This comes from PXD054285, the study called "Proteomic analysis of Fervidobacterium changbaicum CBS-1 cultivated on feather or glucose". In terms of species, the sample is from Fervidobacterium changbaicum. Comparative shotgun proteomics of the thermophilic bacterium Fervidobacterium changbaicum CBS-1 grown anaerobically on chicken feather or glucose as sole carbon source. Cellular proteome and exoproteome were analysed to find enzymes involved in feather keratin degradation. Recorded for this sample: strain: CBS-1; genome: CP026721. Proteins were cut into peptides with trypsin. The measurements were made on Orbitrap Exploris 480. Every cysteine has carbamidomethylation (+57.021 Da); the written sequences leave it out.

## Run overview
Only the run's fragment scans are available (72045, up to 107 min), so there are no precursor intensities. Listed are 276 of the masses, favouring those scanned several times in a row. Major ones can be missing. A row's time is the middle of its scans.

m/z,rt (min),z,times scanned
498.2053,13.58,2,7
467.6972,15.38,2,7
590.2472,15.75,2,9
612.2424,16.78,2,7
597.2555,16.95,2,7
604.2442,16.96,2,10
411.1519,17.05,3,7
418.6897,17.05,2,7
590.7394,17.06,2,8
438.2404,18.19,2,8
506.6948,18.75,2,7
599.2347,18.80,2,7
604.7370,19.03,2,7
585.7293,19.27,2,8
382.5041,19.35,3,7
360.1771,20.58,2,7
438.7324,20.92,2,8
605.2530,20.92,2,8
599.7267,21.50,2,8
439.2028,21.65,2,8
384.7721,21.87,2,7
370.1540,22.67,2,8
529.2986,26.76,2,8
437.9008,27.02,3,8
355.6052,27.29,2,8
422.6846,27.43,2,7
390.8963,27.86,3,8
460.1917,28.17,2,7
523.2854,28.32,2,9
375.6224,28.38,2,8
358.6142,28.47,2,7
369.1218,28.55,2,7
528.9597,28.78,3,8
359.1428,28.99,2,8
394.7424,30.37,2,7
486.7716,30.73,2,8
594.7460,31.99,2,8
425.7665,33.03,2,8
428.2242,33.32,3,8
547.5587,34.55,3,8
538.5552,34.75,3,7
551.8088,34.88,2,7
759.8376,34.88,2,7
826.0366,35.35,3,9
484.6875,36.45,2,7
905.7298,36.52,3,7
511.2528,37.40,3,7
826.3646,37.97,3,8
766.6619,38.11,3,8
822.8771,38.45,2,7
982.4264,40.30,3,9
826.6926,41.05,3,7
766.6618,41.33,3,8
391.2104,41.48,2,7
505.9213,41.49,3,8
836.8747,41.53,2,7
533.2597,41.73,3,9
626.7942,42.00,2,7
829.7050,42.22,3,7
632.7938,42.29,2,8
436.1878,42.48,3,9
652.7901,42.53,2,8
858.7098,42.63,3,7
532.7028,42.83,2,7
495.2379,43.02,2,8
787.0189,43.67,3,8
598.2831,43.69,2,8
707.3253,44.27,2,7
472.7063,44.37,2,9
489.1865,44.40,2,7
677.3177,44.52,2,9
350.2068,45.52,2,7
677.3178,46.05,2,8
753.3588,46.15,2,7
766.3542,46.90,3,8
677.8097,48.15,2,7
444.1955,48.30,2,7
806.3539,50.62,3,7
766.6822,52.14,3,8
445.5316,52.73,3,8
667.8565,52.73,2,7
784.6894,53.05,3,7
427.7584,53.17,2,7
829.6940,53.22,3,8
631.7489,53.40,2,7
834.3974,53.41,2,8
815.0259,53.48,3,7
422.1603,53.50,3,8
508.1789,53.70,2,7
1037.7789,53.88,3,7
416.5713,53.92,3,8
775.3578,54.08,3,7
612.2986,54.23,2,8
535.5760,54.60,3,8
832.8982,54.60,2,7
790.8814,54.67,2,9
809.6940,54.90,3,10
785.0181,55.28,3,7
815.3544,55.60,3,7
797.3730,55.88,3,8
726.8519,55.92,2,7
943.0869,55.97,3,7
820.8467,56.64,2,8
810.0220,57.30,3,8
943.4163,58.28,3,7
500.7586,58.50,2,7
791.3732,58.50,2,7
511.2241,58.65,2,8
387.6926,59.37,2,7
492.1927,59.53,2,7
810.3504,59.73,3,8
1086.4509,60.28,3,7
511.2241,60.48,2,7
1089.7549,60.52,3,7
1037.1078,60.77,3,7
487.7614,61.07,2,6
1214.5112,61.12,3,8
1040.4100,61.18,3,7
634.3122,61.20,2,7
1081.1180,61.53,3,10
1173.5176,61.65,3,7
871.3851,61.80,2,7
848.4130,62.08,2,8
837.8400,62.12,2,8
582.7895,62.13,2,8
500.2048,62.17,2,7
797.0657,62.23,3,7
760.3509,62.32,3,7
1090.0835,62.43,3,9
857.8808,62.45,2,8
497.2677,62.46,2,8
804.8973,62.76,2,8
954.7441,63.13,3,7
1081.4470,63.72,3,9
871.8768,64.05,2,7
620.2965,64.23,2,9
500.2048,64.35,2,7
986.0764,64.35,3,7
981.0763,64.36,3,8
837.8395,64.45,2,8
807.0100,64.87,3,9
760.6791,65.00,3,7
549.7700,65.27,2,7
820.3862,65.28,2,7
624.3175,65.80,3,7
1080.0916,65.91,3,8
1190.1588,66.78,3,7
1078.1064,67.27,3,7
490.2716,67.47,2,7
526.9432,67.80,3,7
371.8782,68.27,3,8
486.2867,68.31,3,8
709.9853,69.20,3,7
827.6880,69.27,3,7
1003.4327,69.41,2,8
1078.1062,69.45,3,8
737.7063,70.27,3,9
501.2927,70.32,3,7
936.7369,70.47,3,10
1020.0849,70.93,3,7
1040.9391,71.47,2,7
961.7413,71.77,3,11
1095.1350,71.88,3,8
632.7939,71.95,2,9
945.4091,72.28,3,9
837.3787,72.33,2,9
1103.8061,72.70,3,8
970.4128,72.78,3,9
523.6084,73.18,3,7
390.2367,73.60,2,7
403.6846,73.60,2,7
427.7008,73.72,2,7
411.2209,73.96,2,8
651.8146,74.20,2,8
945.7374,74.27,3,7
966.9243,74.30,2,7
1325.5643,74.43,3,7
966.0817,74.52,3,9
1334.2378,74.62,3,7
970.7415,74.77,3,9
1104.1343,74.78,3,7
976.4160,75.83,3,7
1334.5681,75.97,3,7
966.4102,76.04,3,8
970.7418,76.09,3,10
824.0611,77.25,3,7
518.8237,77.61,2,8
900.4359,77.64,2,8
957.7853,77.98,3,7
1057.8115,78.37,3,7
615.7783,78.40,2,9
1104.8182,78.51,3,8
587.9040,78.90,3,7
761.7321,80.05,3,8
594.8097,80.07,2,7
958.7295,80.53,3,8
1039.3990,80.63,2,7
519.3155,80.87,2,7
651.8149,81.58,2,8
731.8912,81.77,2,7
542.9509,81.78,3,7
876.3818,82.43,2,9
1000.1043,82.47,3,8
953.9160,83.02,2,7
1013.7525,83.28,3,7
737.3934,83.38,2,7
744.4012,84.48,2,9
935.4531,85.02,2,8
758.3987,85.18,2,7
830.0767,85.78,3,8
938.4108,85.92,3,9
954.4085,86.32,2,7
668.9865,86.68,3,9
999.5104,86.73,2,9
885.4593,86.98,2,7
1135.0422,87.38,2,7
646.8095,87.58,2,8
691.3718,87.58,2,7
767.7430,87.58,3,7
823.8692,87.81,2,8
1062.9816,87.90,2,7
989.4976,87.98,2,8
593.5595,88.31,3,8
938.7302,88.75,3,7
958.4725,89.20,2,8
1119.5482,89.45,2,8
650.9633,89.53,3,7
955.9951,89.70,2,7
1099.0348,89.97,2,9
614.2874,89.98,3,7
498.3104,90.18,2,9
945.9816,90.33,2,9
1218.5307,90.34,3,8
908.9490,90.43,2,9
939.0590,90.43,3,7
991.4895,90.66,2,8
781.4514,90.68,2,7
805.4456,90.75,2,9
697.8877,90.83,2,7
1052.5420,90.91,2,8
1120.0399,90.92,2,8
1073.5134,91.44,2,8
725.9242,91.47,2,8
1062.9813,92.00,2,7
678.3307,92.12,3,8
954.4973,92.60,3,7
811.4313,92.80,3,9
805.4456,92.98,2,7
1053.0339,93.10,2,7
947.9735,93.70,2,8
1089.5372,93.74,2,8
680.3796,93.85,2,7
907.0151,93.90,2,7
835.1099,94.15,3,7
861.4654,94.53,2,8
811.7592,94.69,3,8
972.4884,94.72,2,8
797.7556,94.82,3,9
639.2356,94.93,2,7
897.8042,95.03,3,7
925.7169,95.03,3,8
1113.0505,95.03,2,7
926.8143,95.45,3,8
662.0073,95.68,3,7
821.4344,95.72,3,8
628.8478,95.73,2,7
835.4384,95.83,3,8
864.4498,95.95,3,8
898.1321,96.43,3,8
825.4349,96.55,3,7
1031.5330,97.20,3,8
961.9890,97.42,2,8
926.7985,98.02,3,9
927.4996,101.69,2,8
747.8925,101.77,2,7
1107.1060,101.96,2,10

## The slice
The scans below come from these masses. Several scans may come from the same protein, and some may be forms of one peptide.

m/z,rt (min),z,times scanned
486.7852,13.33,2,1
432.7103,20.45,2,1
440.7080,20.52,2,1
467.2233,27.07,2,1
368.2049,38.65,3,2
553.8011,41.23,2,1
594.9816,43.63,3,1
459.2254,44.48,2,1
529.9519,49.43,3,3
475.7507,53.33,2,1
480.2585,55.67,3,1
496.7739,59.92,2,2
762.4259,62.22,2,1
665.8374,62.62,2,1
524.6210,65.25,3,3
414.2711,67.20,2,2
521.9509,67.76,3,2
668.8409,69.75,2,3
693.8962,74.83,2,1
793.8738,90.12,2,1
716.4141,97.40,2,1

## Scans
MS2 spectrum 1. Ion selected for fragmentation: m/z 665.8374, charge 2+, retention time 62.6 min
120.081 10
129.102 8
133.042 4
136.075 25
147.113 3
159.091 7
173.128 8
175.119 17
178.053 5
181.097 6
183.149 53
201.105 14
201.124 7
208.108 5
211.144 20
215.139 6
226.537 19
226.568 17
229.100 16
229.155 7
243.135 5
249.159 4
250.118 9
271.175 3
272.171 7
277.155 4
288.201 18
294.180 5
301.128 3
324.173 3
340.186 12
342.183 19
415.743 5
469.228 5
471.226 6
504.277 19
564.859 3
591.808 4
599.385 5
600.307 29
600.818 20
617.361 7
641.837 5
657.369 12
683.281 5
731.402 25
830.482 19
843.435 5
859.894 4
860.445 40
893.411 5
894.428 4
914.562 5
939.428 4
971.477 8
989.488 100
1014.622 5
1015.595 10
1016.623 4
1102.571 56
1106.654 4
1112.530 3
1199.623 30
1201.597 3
Fragment assignments: 173.128 (internal IS-CO), 175.119 (y1), 183.149 (internal PI-CO), 201.105 (a2), 201.124 (internal IS), 211.144 (internal PI), 215.139 (internal IE-CO), 229.100 (b2), 243.135 (internal IE), 271.175 (y2-NH3), 288.201 (y2), 324.173 (b3-H2O), 340.186 (internal PIE), 342.183 (b3), 469.228 (internal PIEE), 471.226 (b4), 504.277 (y4), 591.808 (y10-NH3^2), 617.361 (y5), 731.402 (y6), 860.445 (y7), 971.477 (y8-H2O), 989.488 (y8), 1102.571 (y9), 1199.623 (y10)
Possible sequences: {"MPIEENISELR": "50%", "MPLEENISELR": "50%"}
The I/L forms fit the peaks equally well.
Protein: DNA-directed RNA polymerase subunit beta (rpoB, A0ABX5QTE0)

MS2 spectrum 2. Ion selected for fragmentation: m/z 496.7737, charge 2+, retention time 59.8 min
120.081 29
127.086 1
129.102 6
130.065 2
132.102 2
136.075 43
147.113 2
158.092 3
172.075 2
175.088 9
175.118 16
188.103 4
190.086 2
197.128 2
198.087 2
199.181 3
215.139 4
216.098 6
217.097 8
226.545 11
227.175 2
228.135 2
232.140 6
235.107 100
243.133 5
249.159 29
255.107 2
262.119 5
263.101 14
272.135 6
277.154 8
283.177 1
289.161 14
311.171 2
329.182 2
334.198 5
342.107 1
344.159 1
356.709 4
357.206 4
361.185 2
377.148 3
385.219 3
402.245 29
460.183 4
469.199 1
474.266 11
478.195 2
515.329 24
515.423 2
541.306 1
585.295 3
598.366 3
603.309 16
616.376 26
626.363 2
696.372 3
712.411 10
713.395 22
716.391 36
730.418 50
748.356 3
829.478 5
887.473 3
Fragment assignments: 136.075 (immonium Y), 158.092 (y1-NH3), 175.118 (y1), 232.140 (y2), 249.159 (a2), 277.154 (b2), 344.159 (y3-NH3), 361.185 (y3), 474.266 (y4), 585.295 (y5-H2O), 603.309 (y5), 716.391 (y6), 829.478 (y7)
Possible sequences: {"YLIEIEGR": "99%"}
Protein: DNA-directed RNA polymerase subunit beta (rpoB, A0ABX5QTE0)

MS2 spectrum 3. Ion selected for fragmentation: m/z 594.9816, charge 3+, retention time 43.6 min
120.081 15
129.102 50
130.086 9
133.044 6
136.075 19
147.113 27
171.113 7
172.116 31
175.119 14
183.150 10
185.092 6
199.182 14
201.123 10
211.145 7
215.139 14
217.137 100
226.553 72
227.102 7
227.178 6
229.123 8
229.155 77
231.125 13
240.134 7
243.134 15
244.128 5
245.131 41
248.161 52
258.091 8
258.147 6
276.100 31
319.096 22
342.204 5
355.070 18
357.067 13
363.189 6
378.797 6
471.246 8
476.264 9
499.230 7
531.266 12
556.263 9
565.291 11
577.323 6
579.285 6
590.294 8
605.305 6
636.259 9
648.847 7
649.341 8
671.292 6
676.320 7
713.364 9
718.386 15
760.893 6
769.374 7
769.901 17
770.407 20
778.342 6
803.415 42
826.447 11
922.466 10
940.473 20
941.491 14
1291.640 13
Fragment assignments: 129.102 (y1-H2O), 130.086 (y1-NH3), 147.113 (y1), 217.137 (a2), 245.131 (b2), 248.161 (y2), 342.204 (internal LEV), 363.189 (y3), 471.246 (internal LEVE), 556.263 (internal PETLD), 577.323 (y5), 648.847 (y11^2), 713.364 (y12^2), 760.893 (y13-H2O^2), 769.901 (y13^2), 770.407 (y13^2 iso1), 803.415 (y7), 826.447 (y14^2), 922.466 (y8-H2O), 940.473 (y8)
Possible sequences: {"MLLEVEKHPETLDTK": "99%"}
Protein: DNA-directed RNA polymerase subunit beta (rpoB, A0ABX5QTE0)

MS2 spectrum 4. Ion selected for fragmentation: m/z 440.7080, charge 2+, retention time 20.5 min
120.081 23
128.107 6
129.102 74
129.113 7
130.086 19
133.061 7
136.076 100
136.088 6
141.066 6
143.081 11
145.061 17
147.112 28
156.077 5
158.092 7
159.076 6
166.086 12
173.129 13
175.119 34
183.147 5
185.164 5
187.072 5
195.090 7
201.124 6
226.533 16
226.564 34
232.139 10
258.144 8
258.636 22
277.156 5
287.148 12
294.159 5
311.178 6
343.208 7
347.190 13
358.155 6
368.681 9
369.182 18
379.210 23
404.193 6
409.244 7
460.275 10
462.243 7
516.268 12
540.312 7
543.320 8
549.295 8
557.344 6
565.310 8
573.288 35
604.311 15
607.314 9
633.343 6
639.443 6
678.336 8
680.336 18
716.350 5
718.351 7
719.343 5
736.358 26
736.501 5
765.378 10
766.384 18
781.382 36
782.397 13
Fragment assignments: 129.102 (y1-H2O), 130.086 (y1-NH3), 145.061 (b2), 147.112 (y1), 258.144 (y2-H2O), 347.190 (y3), 368.681 (y6^2), 460.275 (y4), 607.314 (y5), 718.351 (y6-H2O), 736.358 (y6)
Possible sequences: {"SGEM[Oxidation]LAEK": "99%"}
Protein: DNA-directed RNA polymerase subunit beta (rpoB, A0ABX5QTE0)

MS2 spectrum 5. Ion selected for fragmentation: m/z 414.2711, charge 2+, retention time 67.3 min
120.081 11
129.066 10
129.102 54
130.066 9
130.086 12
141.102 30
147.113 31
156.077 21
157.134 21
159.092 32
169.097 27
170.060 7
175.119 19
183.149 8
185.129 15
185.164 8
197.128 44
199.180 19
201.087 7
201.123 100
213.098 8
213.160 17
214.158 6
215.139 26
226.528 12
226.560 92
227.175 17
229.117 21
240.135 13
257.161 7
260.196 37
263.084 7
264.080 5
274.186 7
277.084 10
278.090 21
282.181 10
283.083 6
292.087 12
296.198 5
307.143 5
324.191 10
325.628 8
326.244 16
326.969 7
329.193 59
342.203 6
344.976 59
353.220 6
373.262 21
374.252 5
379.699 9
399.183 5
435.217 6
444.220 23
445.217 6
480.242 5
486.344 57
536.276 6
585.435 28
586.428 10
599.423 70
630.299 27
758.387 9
Fragment assignments: 175.119 (y1), 201.123 (a2), 229.117 (b2), 257.161 (y2-NH3), 274.186 (y2), 324.191 (b3-H2O), 326.244 (internal ILV), 342.203 (b3), 373.262 (y3), 486.344 (y4), 599.423 (y5)
Possible sequences: {"DIILVVR": "95%"}
Protein: DNA-directed RNA polymerase subunit beta (rpoB, A0ABX5QTE0)

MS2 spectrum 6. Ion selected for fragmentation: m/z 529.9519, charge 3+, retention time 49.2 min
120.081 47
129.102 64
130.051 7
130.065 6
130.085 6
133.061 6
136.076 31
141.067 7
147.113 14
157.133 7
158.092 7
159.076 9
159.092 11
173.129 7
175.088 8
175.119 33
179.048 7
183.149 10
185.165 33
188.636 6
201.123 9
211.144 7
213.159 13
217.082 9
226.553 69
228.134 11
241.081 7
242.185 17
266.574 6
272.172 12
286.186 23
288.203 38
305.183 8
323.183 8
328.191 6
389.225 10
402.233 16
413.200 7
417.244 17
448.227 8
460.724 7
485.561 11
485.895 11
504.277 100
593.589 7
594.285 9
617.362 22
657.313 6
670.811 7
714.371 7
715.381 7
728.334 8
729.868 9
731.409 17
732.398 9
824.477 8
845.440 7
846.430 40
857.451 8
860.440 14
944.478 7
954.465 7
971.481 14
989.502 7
Fragment assignments: 158.092 (y1-NH3), 175.119 (y1), 242.185 (b2), 288.203 (y2), 389.225 (b3), 417.244 (y3), 504.277 (y4), 617.362 (y5), 714.371 (y6-NH3), 731.409 (y6), 857.451 (b7), 860.440 (y7), 954.465 (b8-NH3), 971.481 (b8), 989.502 (y8)
Possible sequences: {"LKM[Oxidation]PIEENISELR": "50%", "LKM[Oxidation]PLEENISELR": "50%"}
The I/L forms fit the peaks equally well.
Protein: DNA-directed RNA polymerase subunit beta (rpoB, A0ABX5QTE0)

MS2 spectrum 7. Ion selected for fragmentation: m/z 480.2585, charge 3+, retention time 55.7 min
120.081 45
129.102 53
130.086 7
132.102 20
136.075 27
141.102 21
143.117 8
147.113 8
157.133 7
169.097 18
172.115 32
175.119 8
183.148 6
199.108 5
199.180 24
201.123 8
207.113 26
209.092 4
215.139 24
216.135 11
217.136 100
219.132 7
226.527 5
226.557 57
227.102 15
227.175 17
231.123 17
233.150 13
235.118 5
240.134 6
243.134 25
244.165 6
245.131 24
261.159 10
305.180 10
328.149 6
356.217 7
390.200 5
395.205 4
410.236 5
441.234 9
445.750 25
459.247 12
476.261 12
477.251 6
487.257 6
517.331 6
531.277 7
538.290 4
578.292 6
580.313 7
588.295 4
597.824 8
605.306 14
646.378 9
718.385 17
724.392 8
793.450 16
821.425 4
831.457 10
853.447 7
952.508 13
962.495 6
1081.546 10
Relative to scan 3, the neutral mass is about 344.17 Da lighter. Recurring here: that scan's b2. Shifted by that mass, divided by the ion's charge: scan 3's y5 to 233.150 (y2 here), y7 to 459.247 (y4 here), y13^2 to 597.824 (y10^2 here).
Fragment assignments: 132.102 (y1), 215.139 (y2-H2O), 217.136 (a2), 233.150 (y2), 245.131 (b2), 328.149 (internal PET), 356.217 (internal LLE), 395.205 (internal EKH), 441.234 (y4-H2O), 459.247 (y4), 487.257 (b4), 578.292 (y5-H2O), 597.824 (y10^2), 724.392 (y6), 853.447 (y7), 952.508 (y8), 962.495 (b8-H2O), 1081.546 (y9)
Possible sequences: {"MLLEVEKHPETL": "99%"}
Protein: DNA-directed RNA polymerase subunit beta (rpoB, A0ABX5QTE0)

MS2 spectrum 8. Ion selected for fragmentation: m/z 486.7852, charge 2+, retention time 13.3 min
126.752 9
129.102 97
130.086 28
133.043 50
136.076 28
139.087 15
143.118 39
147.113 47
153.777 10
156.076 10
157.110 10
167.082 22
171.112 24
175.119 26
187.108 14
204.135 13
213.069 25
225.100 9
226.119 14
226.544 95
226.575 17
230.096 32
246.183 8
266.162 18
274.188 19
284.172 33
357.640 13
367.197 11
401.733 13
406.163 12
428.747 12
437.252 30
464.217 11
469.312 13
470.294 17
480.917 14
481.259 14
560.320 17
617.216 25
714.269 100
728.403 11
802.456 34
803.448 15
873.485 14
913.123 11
Fragment assignments: 129.102 (y1-H2O), 130.086 (y1-NH3), 136.076 (immonium Y), 143.118 (a2), 147.113 (y1), 171.112 (b2), 266.162 (y2-H2O), 284.172 (y2), 401.733 (y6^2), 437.252 (y7^2), 560.320 (y4), 802.456 (y6), 873.485 (y7)
Possible sequences: {"VANKYIHK": "95%"}
Protein: DNA-directed RNA polymerase subunit beta (rpoB, A0ABX5QTE0)

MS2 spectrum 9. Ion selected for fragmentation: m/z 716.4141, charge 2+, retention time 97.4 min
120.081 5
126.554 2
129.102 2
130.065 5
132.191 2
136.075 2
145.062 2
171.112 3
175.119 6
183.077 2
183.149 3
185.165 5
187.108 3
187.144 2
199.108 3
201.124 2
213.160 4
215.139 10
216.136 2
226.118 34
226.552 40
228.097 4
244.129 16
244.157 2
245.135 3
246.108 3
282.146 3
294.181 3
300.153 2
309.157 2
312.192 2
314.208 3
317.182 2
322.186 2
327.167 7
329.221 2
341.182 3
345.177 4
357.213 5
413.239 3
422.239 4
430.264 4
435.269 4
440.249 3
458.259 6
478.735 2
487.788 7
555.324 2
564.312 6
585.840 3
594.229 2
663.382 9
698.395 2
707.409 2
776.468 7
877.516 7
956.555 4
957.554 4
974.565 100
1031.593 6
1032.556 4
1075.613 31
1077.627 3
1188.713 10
Fragment assignments: 120.081 (immonium F), 145.062 (b2), 171.112 (internal TP-CO), 175.119 (y1), 185.165 (internal VL-CO), 187.108 (internal SV), 187.144 (internal LT-CO), 199.108 (internal TP), 213.160 (internal VL), 215.139 (internal LT), 216.136 (a3), 226.118 (b3-H2O), 244.129 (b3), 282.146 (internal TPT-H2O), 294.181 (internal LTP-H2O), 300.153 (internal TPT), 312.192 (internal LTP), 314.208 (internal VLT), 322.186 (y2), 329.221 (a4), 357.213 (b4), 413.239 (internal LTPT), 430.264 (a5), 435.269 (y3), 440.249 (b5-H2O), 458.259 (b5), 487.788 (y8^2), 564.312 (y4), 585.840 (y10-H2O^2), 663.382 (y5), 707.409 (precursor-H2O^2), 776.468 (y6), 877.516 (y7), 956.555 (y8-H2O), 957.554 (y8-NH3), 974.565 (y8), 1075.613 (y9), 1188.713 (y10)
Possible sequences: {"GSVLTPTLVEIFR": "99%"}
Protein: DNA-directed RNA polymerase subunit beta (rpoB, A0ABX5QTE0)

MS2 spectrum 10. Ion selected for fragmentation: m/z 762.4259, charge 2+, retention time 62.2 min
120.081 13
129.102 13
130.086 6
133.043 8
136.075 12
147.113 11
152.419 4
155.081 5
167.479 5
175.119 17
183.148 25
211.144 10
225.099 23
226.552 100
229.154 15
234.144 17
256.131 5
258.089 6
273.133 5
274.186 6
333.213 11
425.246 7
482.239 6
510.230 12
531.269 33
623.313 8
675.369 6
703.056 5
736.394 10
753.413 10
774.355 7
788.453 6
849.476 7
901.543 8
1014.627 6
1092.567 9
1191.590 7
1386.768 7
Fragment assignments: 129.102 (y1-H2O), 130.086 (y1-NH3), 147.113 (y1), 225.099 (b2), 234.144 (y2), 333.213 (y3), 425.246 (b8^2), 482.239 (a5), 510.230 (b5), 623.313 (b6), 675.369 (y6), 736.394 (b7), 753.413 (precursor-H2O^2), 788.453 (y7), 849.476 (b8), 901.543 (y8), 1014.627 (y9), 1092.567 (b10), 1386.768 (y13)
Possible sequences: {"HSEGVIIIENVVSK": "99%"}
Protein: DNA-directed RNA polymerase subunit beta (rpoB, A0ABX5QTE0)

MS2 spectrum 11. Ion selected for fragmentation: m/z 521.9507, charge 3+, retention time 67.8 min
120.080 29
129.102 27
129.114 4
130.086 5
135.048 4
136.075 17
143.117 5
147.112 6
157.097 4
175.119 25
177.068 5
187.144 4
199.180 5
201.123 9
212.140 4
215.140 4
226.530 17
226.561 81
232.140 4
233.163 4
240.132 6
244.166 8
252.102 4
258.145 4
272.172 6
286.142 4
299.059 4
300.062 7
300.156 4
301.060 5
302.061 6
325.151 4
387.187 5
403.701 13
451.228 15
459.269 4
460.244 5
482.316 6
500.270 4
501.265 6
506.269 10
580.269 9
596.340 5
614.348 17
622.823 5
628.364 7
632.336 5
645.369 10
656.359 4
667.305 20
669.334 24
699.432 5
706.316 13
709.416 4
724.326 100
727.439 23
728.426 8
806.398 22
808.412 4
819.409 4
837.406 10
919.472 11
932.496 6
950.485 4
Fragment assignments: 120.080 (immonium F), 129.102 (internal VG-CO), 129.114 (immonium R), 157.097 (internal VG), 175.119 (y1), 201.123 (internal TV), 240.132 (internal TVG-H2O), 258.145 (internal TVG), 300.156 (internal GEL), 325.151 (y5-H2O^2), 387.187 (internal TVGE), 451.228 (y3), 580.269 (y4), 596.340 (b6-H2O), 614.348 (b6), 667.305 (y5), 706.316 (y6-H2O), 709.416 (b7-H2O), 724.326 (y6), 727.439 (b7), 819.409 (y7-H2O), 837.406 (y7), 932.496 (y8-H2O), 950.485 (y8)
Possible sequences: {"VKTVGELIGSEFER": "99%"}
Protein: DNA-directed RNA polymerase subunit beta (rpoB, A0ABX5QTE0)

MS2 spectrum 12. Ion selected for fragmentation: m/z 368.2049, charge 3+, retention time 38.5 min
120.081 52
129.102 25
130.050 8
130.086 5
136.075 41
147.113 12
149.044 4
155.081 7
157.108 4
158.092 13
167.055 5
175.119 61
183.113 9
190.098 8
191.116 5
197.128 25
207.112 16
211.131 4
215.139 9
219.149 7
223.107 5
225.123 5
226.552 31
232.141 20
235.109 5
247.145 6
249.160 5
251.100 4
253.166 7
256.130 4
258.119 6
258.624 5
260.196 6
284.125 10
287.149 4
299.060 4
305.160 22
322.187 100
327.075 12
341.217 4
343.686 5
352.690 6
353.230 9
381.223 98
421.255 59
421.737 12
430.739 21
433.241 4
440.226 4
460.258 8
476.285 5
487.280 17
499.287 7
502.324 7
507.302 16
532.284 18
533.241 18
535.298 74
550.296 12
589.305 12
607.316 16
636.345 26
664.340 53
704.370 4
Fragment assignments: 120.081 (immonium F), 155.081 (internal PG), 157.108 (y1-H2O), 158.092 (y1-NH3), 175.119 (y1), 191.116 (b3-H2O^2), 211.131 (y3^2), 215.139 (a2), 219.149 (internal VF-CO), 225.123 (b2-H2O), 247.145 (internal VF), 284.125 (internal PGE), 305.160 (y2-NH3), 322.187 (y2), 343.686 (y6-H2O^2), 352.690 (y6^2), 381.223 (b3-H2O), 421.255 (y3), 421.737 (y7-H2O^2), 430.739 (y7^2), 440.226 (internal RPGE), 487.280 (y8^2), 532.284 (y4-H2O), 535.298 (b5-H2O), 550.296 (y4), 589.305 (y5-H2O), 607.316 (y5), 664.340 (b6-H2O), 704.370 (y6)
Possible sequences: {"ELRPGEVFR": "99%"}
Protein: DNA-directed RNA polymerase subunit beta (rpoB, A0ABX5QTE0)

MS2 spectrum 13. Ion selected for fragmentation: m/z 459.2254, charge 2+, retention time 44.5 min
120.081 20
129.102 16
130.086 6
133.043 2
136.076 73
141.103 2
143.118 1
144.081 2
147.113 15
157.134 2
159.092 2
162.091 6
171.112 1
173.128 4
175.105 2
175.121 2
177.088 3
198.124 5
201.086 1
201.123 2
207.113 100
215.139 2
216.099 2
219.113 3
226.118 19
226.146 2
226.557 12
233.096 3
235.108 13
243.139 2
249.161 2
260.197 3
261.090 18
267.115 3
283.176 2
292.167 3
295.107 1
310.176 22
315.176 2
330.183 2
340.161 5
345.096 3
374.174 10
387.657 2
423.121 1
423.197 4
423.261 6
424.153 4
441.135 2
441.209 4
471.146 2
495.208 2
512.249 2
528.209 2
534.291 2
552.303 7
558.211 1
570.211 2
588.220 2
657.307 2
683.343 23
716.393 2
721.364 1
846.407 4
Fragment assignments: 129.102 (y1-H2O), 130.086 (y1-NH3), 136.076 (immonium Y), 147.113 (y1), 207.113 (a2), 233.096 (internal ME-CO), 235.108 (b2), 261.090 (internal ME), 292.167 (y2-H2O), 310.176 (y2), 374.174 (internal MEI), 423.261 (y3), 424.153 (internal YME), 534.291 (y4-H2O), 552.303 (y4), 683.343 (y5), 846.407 (y6)
Possible sequences: {"AYMEIYK": "99%"}
Protein: DNA-directed RNA polymerase subunit beta (rpoB, A0ABX5QTE0)

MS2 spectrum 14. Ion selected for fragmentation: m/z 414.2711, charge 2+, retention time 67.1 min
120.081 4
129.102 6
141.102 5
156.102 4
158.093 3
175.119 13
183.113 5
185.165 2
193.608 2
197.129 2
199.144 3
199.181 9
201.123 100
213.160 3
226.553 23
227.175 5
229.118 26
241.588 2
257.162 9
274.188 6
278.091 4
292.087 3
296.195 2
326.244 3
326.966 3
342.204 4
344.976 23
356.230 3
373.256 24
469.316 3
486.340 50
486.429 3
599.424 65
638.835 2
The same precursor as scan 5 and at about the same time. Shared peaks include that scan's b2, b3, y1, y2, y3, y4 and y5.
Fragment assignments: 158.093 (y1-NH3), 175.119 (y1), 185.165 (internal LV-CO), 199.144 (internal VV), 199.181 (internal II-CO), 201.123 (a2), 213.160 (internal LV), 227.175 (internal II), 229.118 (b2), 257.162 (y2-NH3), 274.188 (y2), 326.244 (internal ILV), 342.204 (b3), 356.230 (y3-NH3), 373.256 (y3), 469.316 (y4-NH3), 486.340 (y4), 599.424 (y5)
Possible sequences: {"DIILVVR": "99%"}
Protein: DNA-directed RNA polymerase subunit beta (rpoB, A0ABX5QTE0)

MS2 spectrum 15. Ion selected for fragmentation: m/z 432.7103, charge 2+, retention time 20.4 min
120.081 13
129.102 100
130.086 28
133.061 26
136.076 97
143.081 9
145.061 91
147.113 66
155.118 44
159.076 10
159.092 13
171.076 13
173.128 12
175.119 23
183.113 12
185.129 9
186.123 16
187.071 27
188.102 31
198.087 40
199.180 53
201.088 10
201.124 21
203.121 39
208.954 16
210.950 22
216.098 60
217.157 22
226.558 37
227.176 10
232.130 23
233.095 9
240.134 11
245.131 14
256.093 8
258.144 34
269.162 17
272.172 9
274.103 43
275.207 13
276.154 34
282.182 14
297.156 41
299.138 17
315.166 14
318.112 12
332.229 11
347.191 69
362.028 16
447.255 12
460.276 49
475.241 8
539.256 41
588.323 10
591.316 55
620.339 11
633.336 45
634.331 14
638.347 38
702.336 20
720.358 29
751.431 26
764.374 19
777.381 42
Against scan 4, the neutral mass is about 16.00 Da lighter. Recurring here: scan 4's b2, y1, y3 and y4. Moved by the same mass: that scan's y5 to 591.316, y6 to 720.358.
Fragment assignments: 129.102 (y1-H2O), 130.086 (y1-NH3), 145.061 (b2), 147.113 (y1), 256.093 (b3-H2O), 258.144 (y2-H2O), 274.103 (b3), 276.154 (y2), 318.112 (internal GEM), 347.191 (y3), 460.276 (y4), 591.316 (y5), 720.358 (y6), 777.381 (y7)
Possible sequences: {"SGEMLAEK": "99%"}
Protein: DNA-directed RNA polymerase subunit beta (rpoB, A0ABX5QTE0)

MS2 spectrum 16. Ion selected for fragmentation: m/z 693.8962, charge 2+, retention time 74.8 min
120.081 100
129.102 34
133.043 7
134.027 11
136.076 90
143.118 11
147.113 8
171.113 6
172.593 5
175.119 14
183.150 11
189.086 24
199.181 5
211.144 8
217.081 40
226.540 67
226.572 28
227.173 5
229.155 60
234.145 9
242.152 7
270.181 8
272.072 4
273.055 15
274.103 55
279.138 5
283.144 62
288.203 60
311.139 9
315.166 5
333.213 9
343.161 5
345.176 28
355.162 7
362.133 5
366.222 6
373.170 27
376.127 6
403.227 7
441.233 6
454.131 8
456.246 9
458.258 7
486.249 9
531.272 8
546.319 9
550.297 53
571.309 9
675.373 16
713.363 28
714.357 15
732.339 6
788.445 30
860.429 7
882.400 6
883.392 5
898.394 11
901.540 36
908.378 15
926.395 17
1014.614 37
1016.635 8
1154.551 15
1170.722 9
Against scan 10, the neutral mass is about 137.06 Da lighter. The peaks in common include scan 10's y1, y2, y3, y6, y7, y8 and y9. Moved by the same mass: scan 10's b5 to 373.170 (b4 here), b6 to 486.249 (b5 here).
Fragment assignments: 129.102 (y1-H2O), 147.113 (y1), 189.086 (a2), 217.081 (b2), 234.145 (y2), 270.181 (internal GVI), 274.103 (b3), 333.213 (y3), 343.161 (internal ENV), 345.176 (a4), 355.162 (b4-H2O), 373.170 (b4), 456.246 (internal IENV), 458.258 (a5), 486.249 (b5), 546.319 (y5), 675.373 (y6), 788.445 (y7), 901.540 (y8), 1014.614 (y9), 1170.722 (y11)
Possible sequences: {"SEGVIIIENVVSK": "99%"}
Protein: DNA-directed RNA polymerase subunit beta (rpoB, A0ABX5QTE0)

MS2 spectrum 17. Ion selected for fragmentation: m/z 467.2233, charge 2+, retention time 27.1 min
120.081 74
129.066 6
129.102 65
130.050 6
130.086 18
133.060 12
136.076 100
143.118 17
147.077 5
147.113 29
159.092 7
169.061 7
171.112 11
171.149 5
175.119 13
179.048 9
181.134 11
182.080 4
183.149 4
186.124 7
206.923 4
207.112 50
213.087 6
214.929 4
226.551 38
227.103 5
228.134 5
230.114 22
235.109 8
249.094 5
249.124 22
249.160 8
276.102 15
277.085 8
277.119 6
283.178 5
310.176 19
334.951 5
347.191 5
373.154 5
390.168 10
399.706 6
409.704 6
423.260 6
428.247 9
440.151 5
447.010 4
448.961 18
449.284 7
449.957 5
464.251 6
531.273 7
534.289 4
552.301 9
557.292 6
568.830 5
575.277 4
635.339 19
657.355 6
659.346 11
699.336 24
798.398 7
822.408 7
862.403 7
Compared with scan 13, this peptide measures about 16.00 Da heavier. Recurring here: that scan's b2, y1, y2, y3 and y4. Moved by the same mass: scan 13's y5 to 699.336, y6 to 862.403.
Fragment assignments: 129.102 (y1-H2O), 130.086 (y1-NH3), 136.076 (immonium Y), 147.113 (y1), 207.112 (a2), 235.109 (b2), 310.176 (y2), 390.168 (internal M[Oxidation]EI), 423.260 (y3), 440.151 (internal YM[Oxidation]E), 534.289 (y4-H2O), 552.301 (y4), 635.339 (y5-CH4SO), 699.336 (y5), 798.398 (y6-CH4SO), 862.403 (y6)
Possible sequences: {"AYM[Oxidation]EIYK": "99%"}
Protein: DNA-directed RNA polymerase subunit beta (rpoB, A0ABX5QTE0)

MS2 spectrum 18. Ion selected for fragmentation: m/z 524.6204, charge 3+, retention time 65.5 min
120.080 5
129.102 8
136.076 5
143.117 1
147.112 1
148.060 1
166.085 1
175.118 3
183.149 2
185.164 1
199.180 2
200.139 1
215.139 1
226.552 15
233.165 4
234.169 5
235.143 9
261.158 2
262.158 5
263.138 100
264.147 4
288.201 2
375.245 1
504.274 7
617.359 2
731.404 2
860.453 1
Fragment assignments: 175.118 (y1), 288.201 (y2), 504.274 (y4), 617.359 (y5), 731.404 (y6)
Possible sequences: {"LKMPIEENISELR": "45%", "LKMPLEENISELR": "45%"}
The I/L forms fit the peaks equally well.
Protein: DNA-directed RNA polymerase subunit beta (rpoB, A0ABX5QTE0)

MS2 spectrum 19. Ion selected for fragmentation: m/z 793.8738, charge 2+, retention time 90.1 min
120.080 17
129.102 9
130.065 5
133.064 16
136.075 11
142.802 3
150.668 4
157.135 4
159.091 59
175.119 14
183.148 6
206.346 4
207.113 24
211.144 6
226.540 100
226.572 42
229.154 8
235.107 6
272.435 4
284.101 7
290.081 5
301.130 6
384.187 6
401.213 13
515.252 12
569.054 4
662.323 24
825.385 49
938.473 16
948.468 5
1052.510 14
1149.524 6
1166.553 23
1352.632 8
Fragment assignments: 120.080 (immonium F), 136.075 (immonium Y), 159.091 (immonium W), 175.119 (y1), 207.113 (a2), 235.107 (b2), 301.130 (internal WN), 384.187 (y3-NH3), 401.213 (y3), 515.252 (y4), 662.323 (y5), 825.385 (y6), 938.473 (y7), 1052.510 (y8), 1149.524 (y9-NH3), 1166.553 (y9), 1352.632 (y10)
Possible sequences: {"SFWNNLYFNPER": "99%"}
Protein: DNA-directed RNA polymerase subunit beta (rpoB, A0ABX5QTE0)

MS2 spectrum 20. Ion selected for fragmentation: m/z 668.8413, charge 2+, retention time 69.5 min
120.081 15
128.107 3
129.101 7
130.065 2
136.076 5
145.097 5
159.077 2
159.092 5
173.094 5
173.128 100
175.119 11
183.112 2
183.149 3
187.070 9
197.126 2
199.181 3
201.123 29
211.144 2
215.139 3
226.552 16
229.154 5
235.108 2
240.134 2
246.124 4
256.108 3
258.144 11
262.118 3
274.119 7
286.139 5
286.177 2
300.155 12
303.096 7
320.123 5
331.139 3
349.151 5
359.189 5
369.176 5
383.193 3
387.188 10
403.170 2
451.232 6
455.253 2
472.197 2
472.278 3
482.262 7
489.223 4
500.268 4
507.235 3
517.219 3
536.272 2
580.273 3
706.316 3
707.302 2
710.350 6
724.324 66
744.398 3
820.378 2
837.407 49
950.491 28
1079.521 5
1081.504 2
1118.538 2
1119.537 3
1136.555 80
Against scan 11, the neutral mass is about 227.16 Da lighter. Shared peaks include that scan's y1, y3, y4, y6, y7 and y8. Shifted by that mass: that scan's b6 to 387.188 (b4 here), b7 to 500.268 (b5 here).
Fragment assignments: 120.081 (immonium F), 159.077 (internal GE-CO), 173.128 (a2), 175.119 (y1), 183.112 (b2-H2O), 187.070 (internal GE), 201.123 (b2), 240.134 (b3-H2O), 258.144 (b3), 286.139 (internal VGE), 300.155 (internal GEL), 359.189 (a4), 369.176 (b4-H2O), 387.188 (b4), 451.232 (y3), 472.278 (a5), 482.262 (b5-H2O), 500.268 (b5), 580.273 (y4), 706.316 (y6-H2O), 707.302 (y6-NH3), 724.324 (y6), 820.378 (y7-NH3), 837.407 (y7), 950.491 (y8), 1118.538 (y10-H2O), 1119.537 (y10-NH3), 1136.555 (y10)
Possible sequences: {"TVGELIGSEFER": "99%"}
Protein: DNA-directed RNA polymerase subunit beta (rpoB, A0ABX5QTE0)

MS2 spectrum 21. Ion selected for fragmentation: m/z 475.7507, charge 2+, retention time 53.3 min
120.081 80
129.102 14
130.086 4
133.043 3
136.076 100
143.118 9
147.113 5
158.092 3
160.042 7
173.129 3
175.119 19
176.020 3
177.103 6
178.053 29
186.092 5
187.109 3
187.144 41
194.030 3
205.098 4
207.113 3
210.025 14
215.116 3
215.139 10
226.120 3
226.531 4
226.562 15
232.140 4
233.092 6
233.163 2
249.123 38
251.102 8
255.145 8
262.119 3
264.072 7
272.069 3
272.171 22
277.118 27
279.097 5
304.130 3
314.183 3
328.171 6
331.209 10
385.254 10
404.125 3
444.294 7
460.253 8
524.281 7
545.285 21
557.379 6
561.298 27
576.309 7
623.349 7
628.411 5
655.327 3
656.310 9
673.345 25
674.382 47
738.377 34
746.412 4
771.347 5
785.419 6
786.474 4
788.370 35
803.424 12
Fragment assignments: 120.081 (immonium F), 158.092 (y1-NH3), 175.119 (y1), 215.116 (y2-NH3), 232.140 (y2), 249.123 (a2), 277.118 (b2), 314.183 (y3-NH3), 331.209 (y3), 460.253 (y4), 561.298 (y5), 674.382 (y6), 785.419 (y7-H2O), 803.424 (y7)
Possible sequences: {"FELTEVGR": "99%"}
Protein: DNA-directed RNA polymerase subunit beta (rpoB, A0ABX5QTE0)

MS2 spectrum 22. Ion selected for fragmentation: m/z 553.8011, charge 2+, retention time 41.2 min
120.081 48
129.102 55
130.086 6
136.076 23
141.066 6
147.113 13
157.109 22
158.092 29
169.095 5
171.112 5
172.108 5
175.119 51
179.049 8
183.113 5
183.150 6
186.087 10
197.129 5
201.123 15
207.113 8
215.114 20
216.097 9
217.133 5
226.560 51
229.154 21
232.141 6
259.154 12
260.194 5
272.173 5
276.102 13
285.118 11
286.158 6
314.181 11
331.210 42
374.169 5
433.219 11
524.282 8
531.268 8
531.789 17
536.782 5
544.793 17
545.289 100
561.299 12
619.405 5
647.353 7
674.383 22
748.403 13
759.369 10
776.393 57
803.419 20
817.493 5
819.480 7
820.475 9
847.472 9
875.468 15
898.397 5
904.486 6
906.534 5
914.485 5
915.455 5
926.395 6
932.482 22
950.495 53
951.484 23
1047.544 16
Relative to scan 21, this peptide measures about 156.10 Da heavier. Recurring here: scan 21's y1, y2, y3, y5, y6 and y7. Shifted by that mass: scan 21's b2 to 433.219 (b3 here).
Fragment assignments: 120.081 (immonium F), 157.109 (y1-H2O), 158.092 (y1-NH3), 175.119 (y1), 215.114 (y2-NH3), 232.141 (y2), 314.181 (y3-NH3), 331.210 (y3), 433.219 (b3), 544.793 (precursor-H2O^2), 545.289 (precursor-NH3^2), 561.299 (y5), 647.353 (b5), 674.383 (y6), 748.403 (a6), 759.369 (b6-NH3), 776.393 (b6), 803.419 (y7), 847.472 (a7), 875.468 (b7), 904.486 (a8), 915.455 (b8-NH3), 932.482 (b8), 950.495 (y8)
Possible sequences: {"RFELTEVGR": "99%"}
Protein: DNA-directed RNA polymerase subunit beta (rpoB, A0ABX5QTE0)

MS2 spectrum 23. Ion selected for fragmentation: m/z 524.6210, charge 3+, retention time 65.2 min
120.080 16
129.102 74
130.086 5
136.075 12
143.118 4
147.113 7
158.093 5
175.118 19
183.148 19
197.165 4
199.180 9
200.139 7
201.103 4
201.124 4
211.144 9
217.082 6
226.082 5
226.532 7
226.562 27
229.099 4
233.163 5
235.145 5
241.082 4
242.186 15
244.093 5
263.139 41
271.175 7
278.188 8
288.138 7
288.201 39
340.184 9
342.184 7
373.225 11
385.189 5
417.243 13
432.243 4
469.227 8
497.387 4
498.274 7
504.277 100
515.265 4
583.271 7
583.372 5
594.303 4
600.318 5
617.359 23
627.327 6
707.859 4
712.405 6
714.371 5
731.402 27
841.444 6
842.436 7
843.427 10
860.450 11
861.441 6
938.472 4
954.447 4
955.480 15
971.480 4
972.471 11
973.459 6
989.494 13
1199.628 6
Fragment assignments: 158.093 (y1-NH3), 175.118 (y1), 183.148 (internal PI-CO), 201.103 (internal MP-CO), 201.124 (internal IS), 211.144 (internal PI), 217.082 (internal SE), 226.082 (internal EN-H2O), 229.099 (internal MP), 242.186 (b2), 244.093 (internal EN), 271.175 (y2-NH3), 288.201 (y2), 340.184 (internal PIE), 342.184 (internal MPI), 373.225 (b3), 417.243 (y3), 469.227 (internal PIEE), 504.277 (y4), 583.271 (internal PIEEN), 600.318 (y10^2), 617.359 (y5), 712.405 (b6), 714.371 (y6-NH3), 731.402 (y6), 841.444 (b7), 842.436 (y7-H2O), 843.427 (y7-NH3), 860.450 (y7), 938.472 (b8-NH3), 955.480 (b8), 971.480 (y8-H2O), 972.471 (y8-NH3), 989.494 (y8), 1199.628 (y10)
Possible sequences: {"LKMPIEENISELR": "50%", "LKMPLEENISELR": "50%"}
The I/L forms fit the peaks equally well.
Protein: DNA-directed RNA polymerase subunit beta (rpoB, A0ABX5QTE0)

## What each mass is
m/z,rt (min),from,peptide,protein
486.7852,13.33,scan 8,VANKYIHK,rpoB
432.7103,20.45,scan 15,SGEMLAEK,rpoB
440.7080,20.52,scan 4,SGEM[Oxidation]LAEK,rpoB
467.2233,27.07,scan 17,AYM[Oxidation]EIYK,rpoB
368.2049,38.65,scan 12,ELRPGEVFR,rpoB
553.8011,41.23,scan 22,RFELTEVGR,rpoB
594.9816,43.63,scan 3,MLLEVEKHPETLDTK,rpoB
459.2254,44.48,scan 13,AYMEIYK,rpoB
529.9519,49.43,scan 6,LKM[Oxidation]PIEENISELR (I or L uncertain),rpoB
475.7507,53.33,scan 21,FELTEVGR,rpoB
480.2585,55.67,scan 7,MLLEVEKHPETL,rpoB
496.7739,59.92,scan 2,YLIEIEGR,rpoB
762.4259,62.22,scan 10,HSEGVIIIENVVSK,rpoB
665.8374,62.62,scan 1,MPIEENISELR (I or L uncertain),rpoB
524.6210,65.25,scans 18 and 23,LKMPIEENISELR (I or L uncertain),rpoB
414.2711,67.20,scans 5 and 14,DIILVVR,rpoB
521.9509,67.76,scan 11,VKTVGELIGSEFER,rpoB
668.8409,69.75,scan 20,TVGELIGSEFER,rpoB
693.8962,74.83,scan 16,SEGVIIIENVVSK,rpoB
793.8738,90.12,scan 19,SFWNNLYFNPER,rpoB
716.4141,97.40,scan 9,GSVLTPTLVEIFR,rpoB

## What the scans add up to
- Scans 1, 2, 3, 4, 5, 6, 7, 8, 9, 10, 11, 12, 13, 14, 15, 16, 17, 18, 19, 20, 21, 22 and 23: 18 peptides of DNA-directed RNA polymerase subunit beta (rpoB, A0ABX5QTE0). These scans cover residues 231-265, 274-281, 290-318, 324-343, 357-364, 385-406 and 414-427 of its 1182 residues.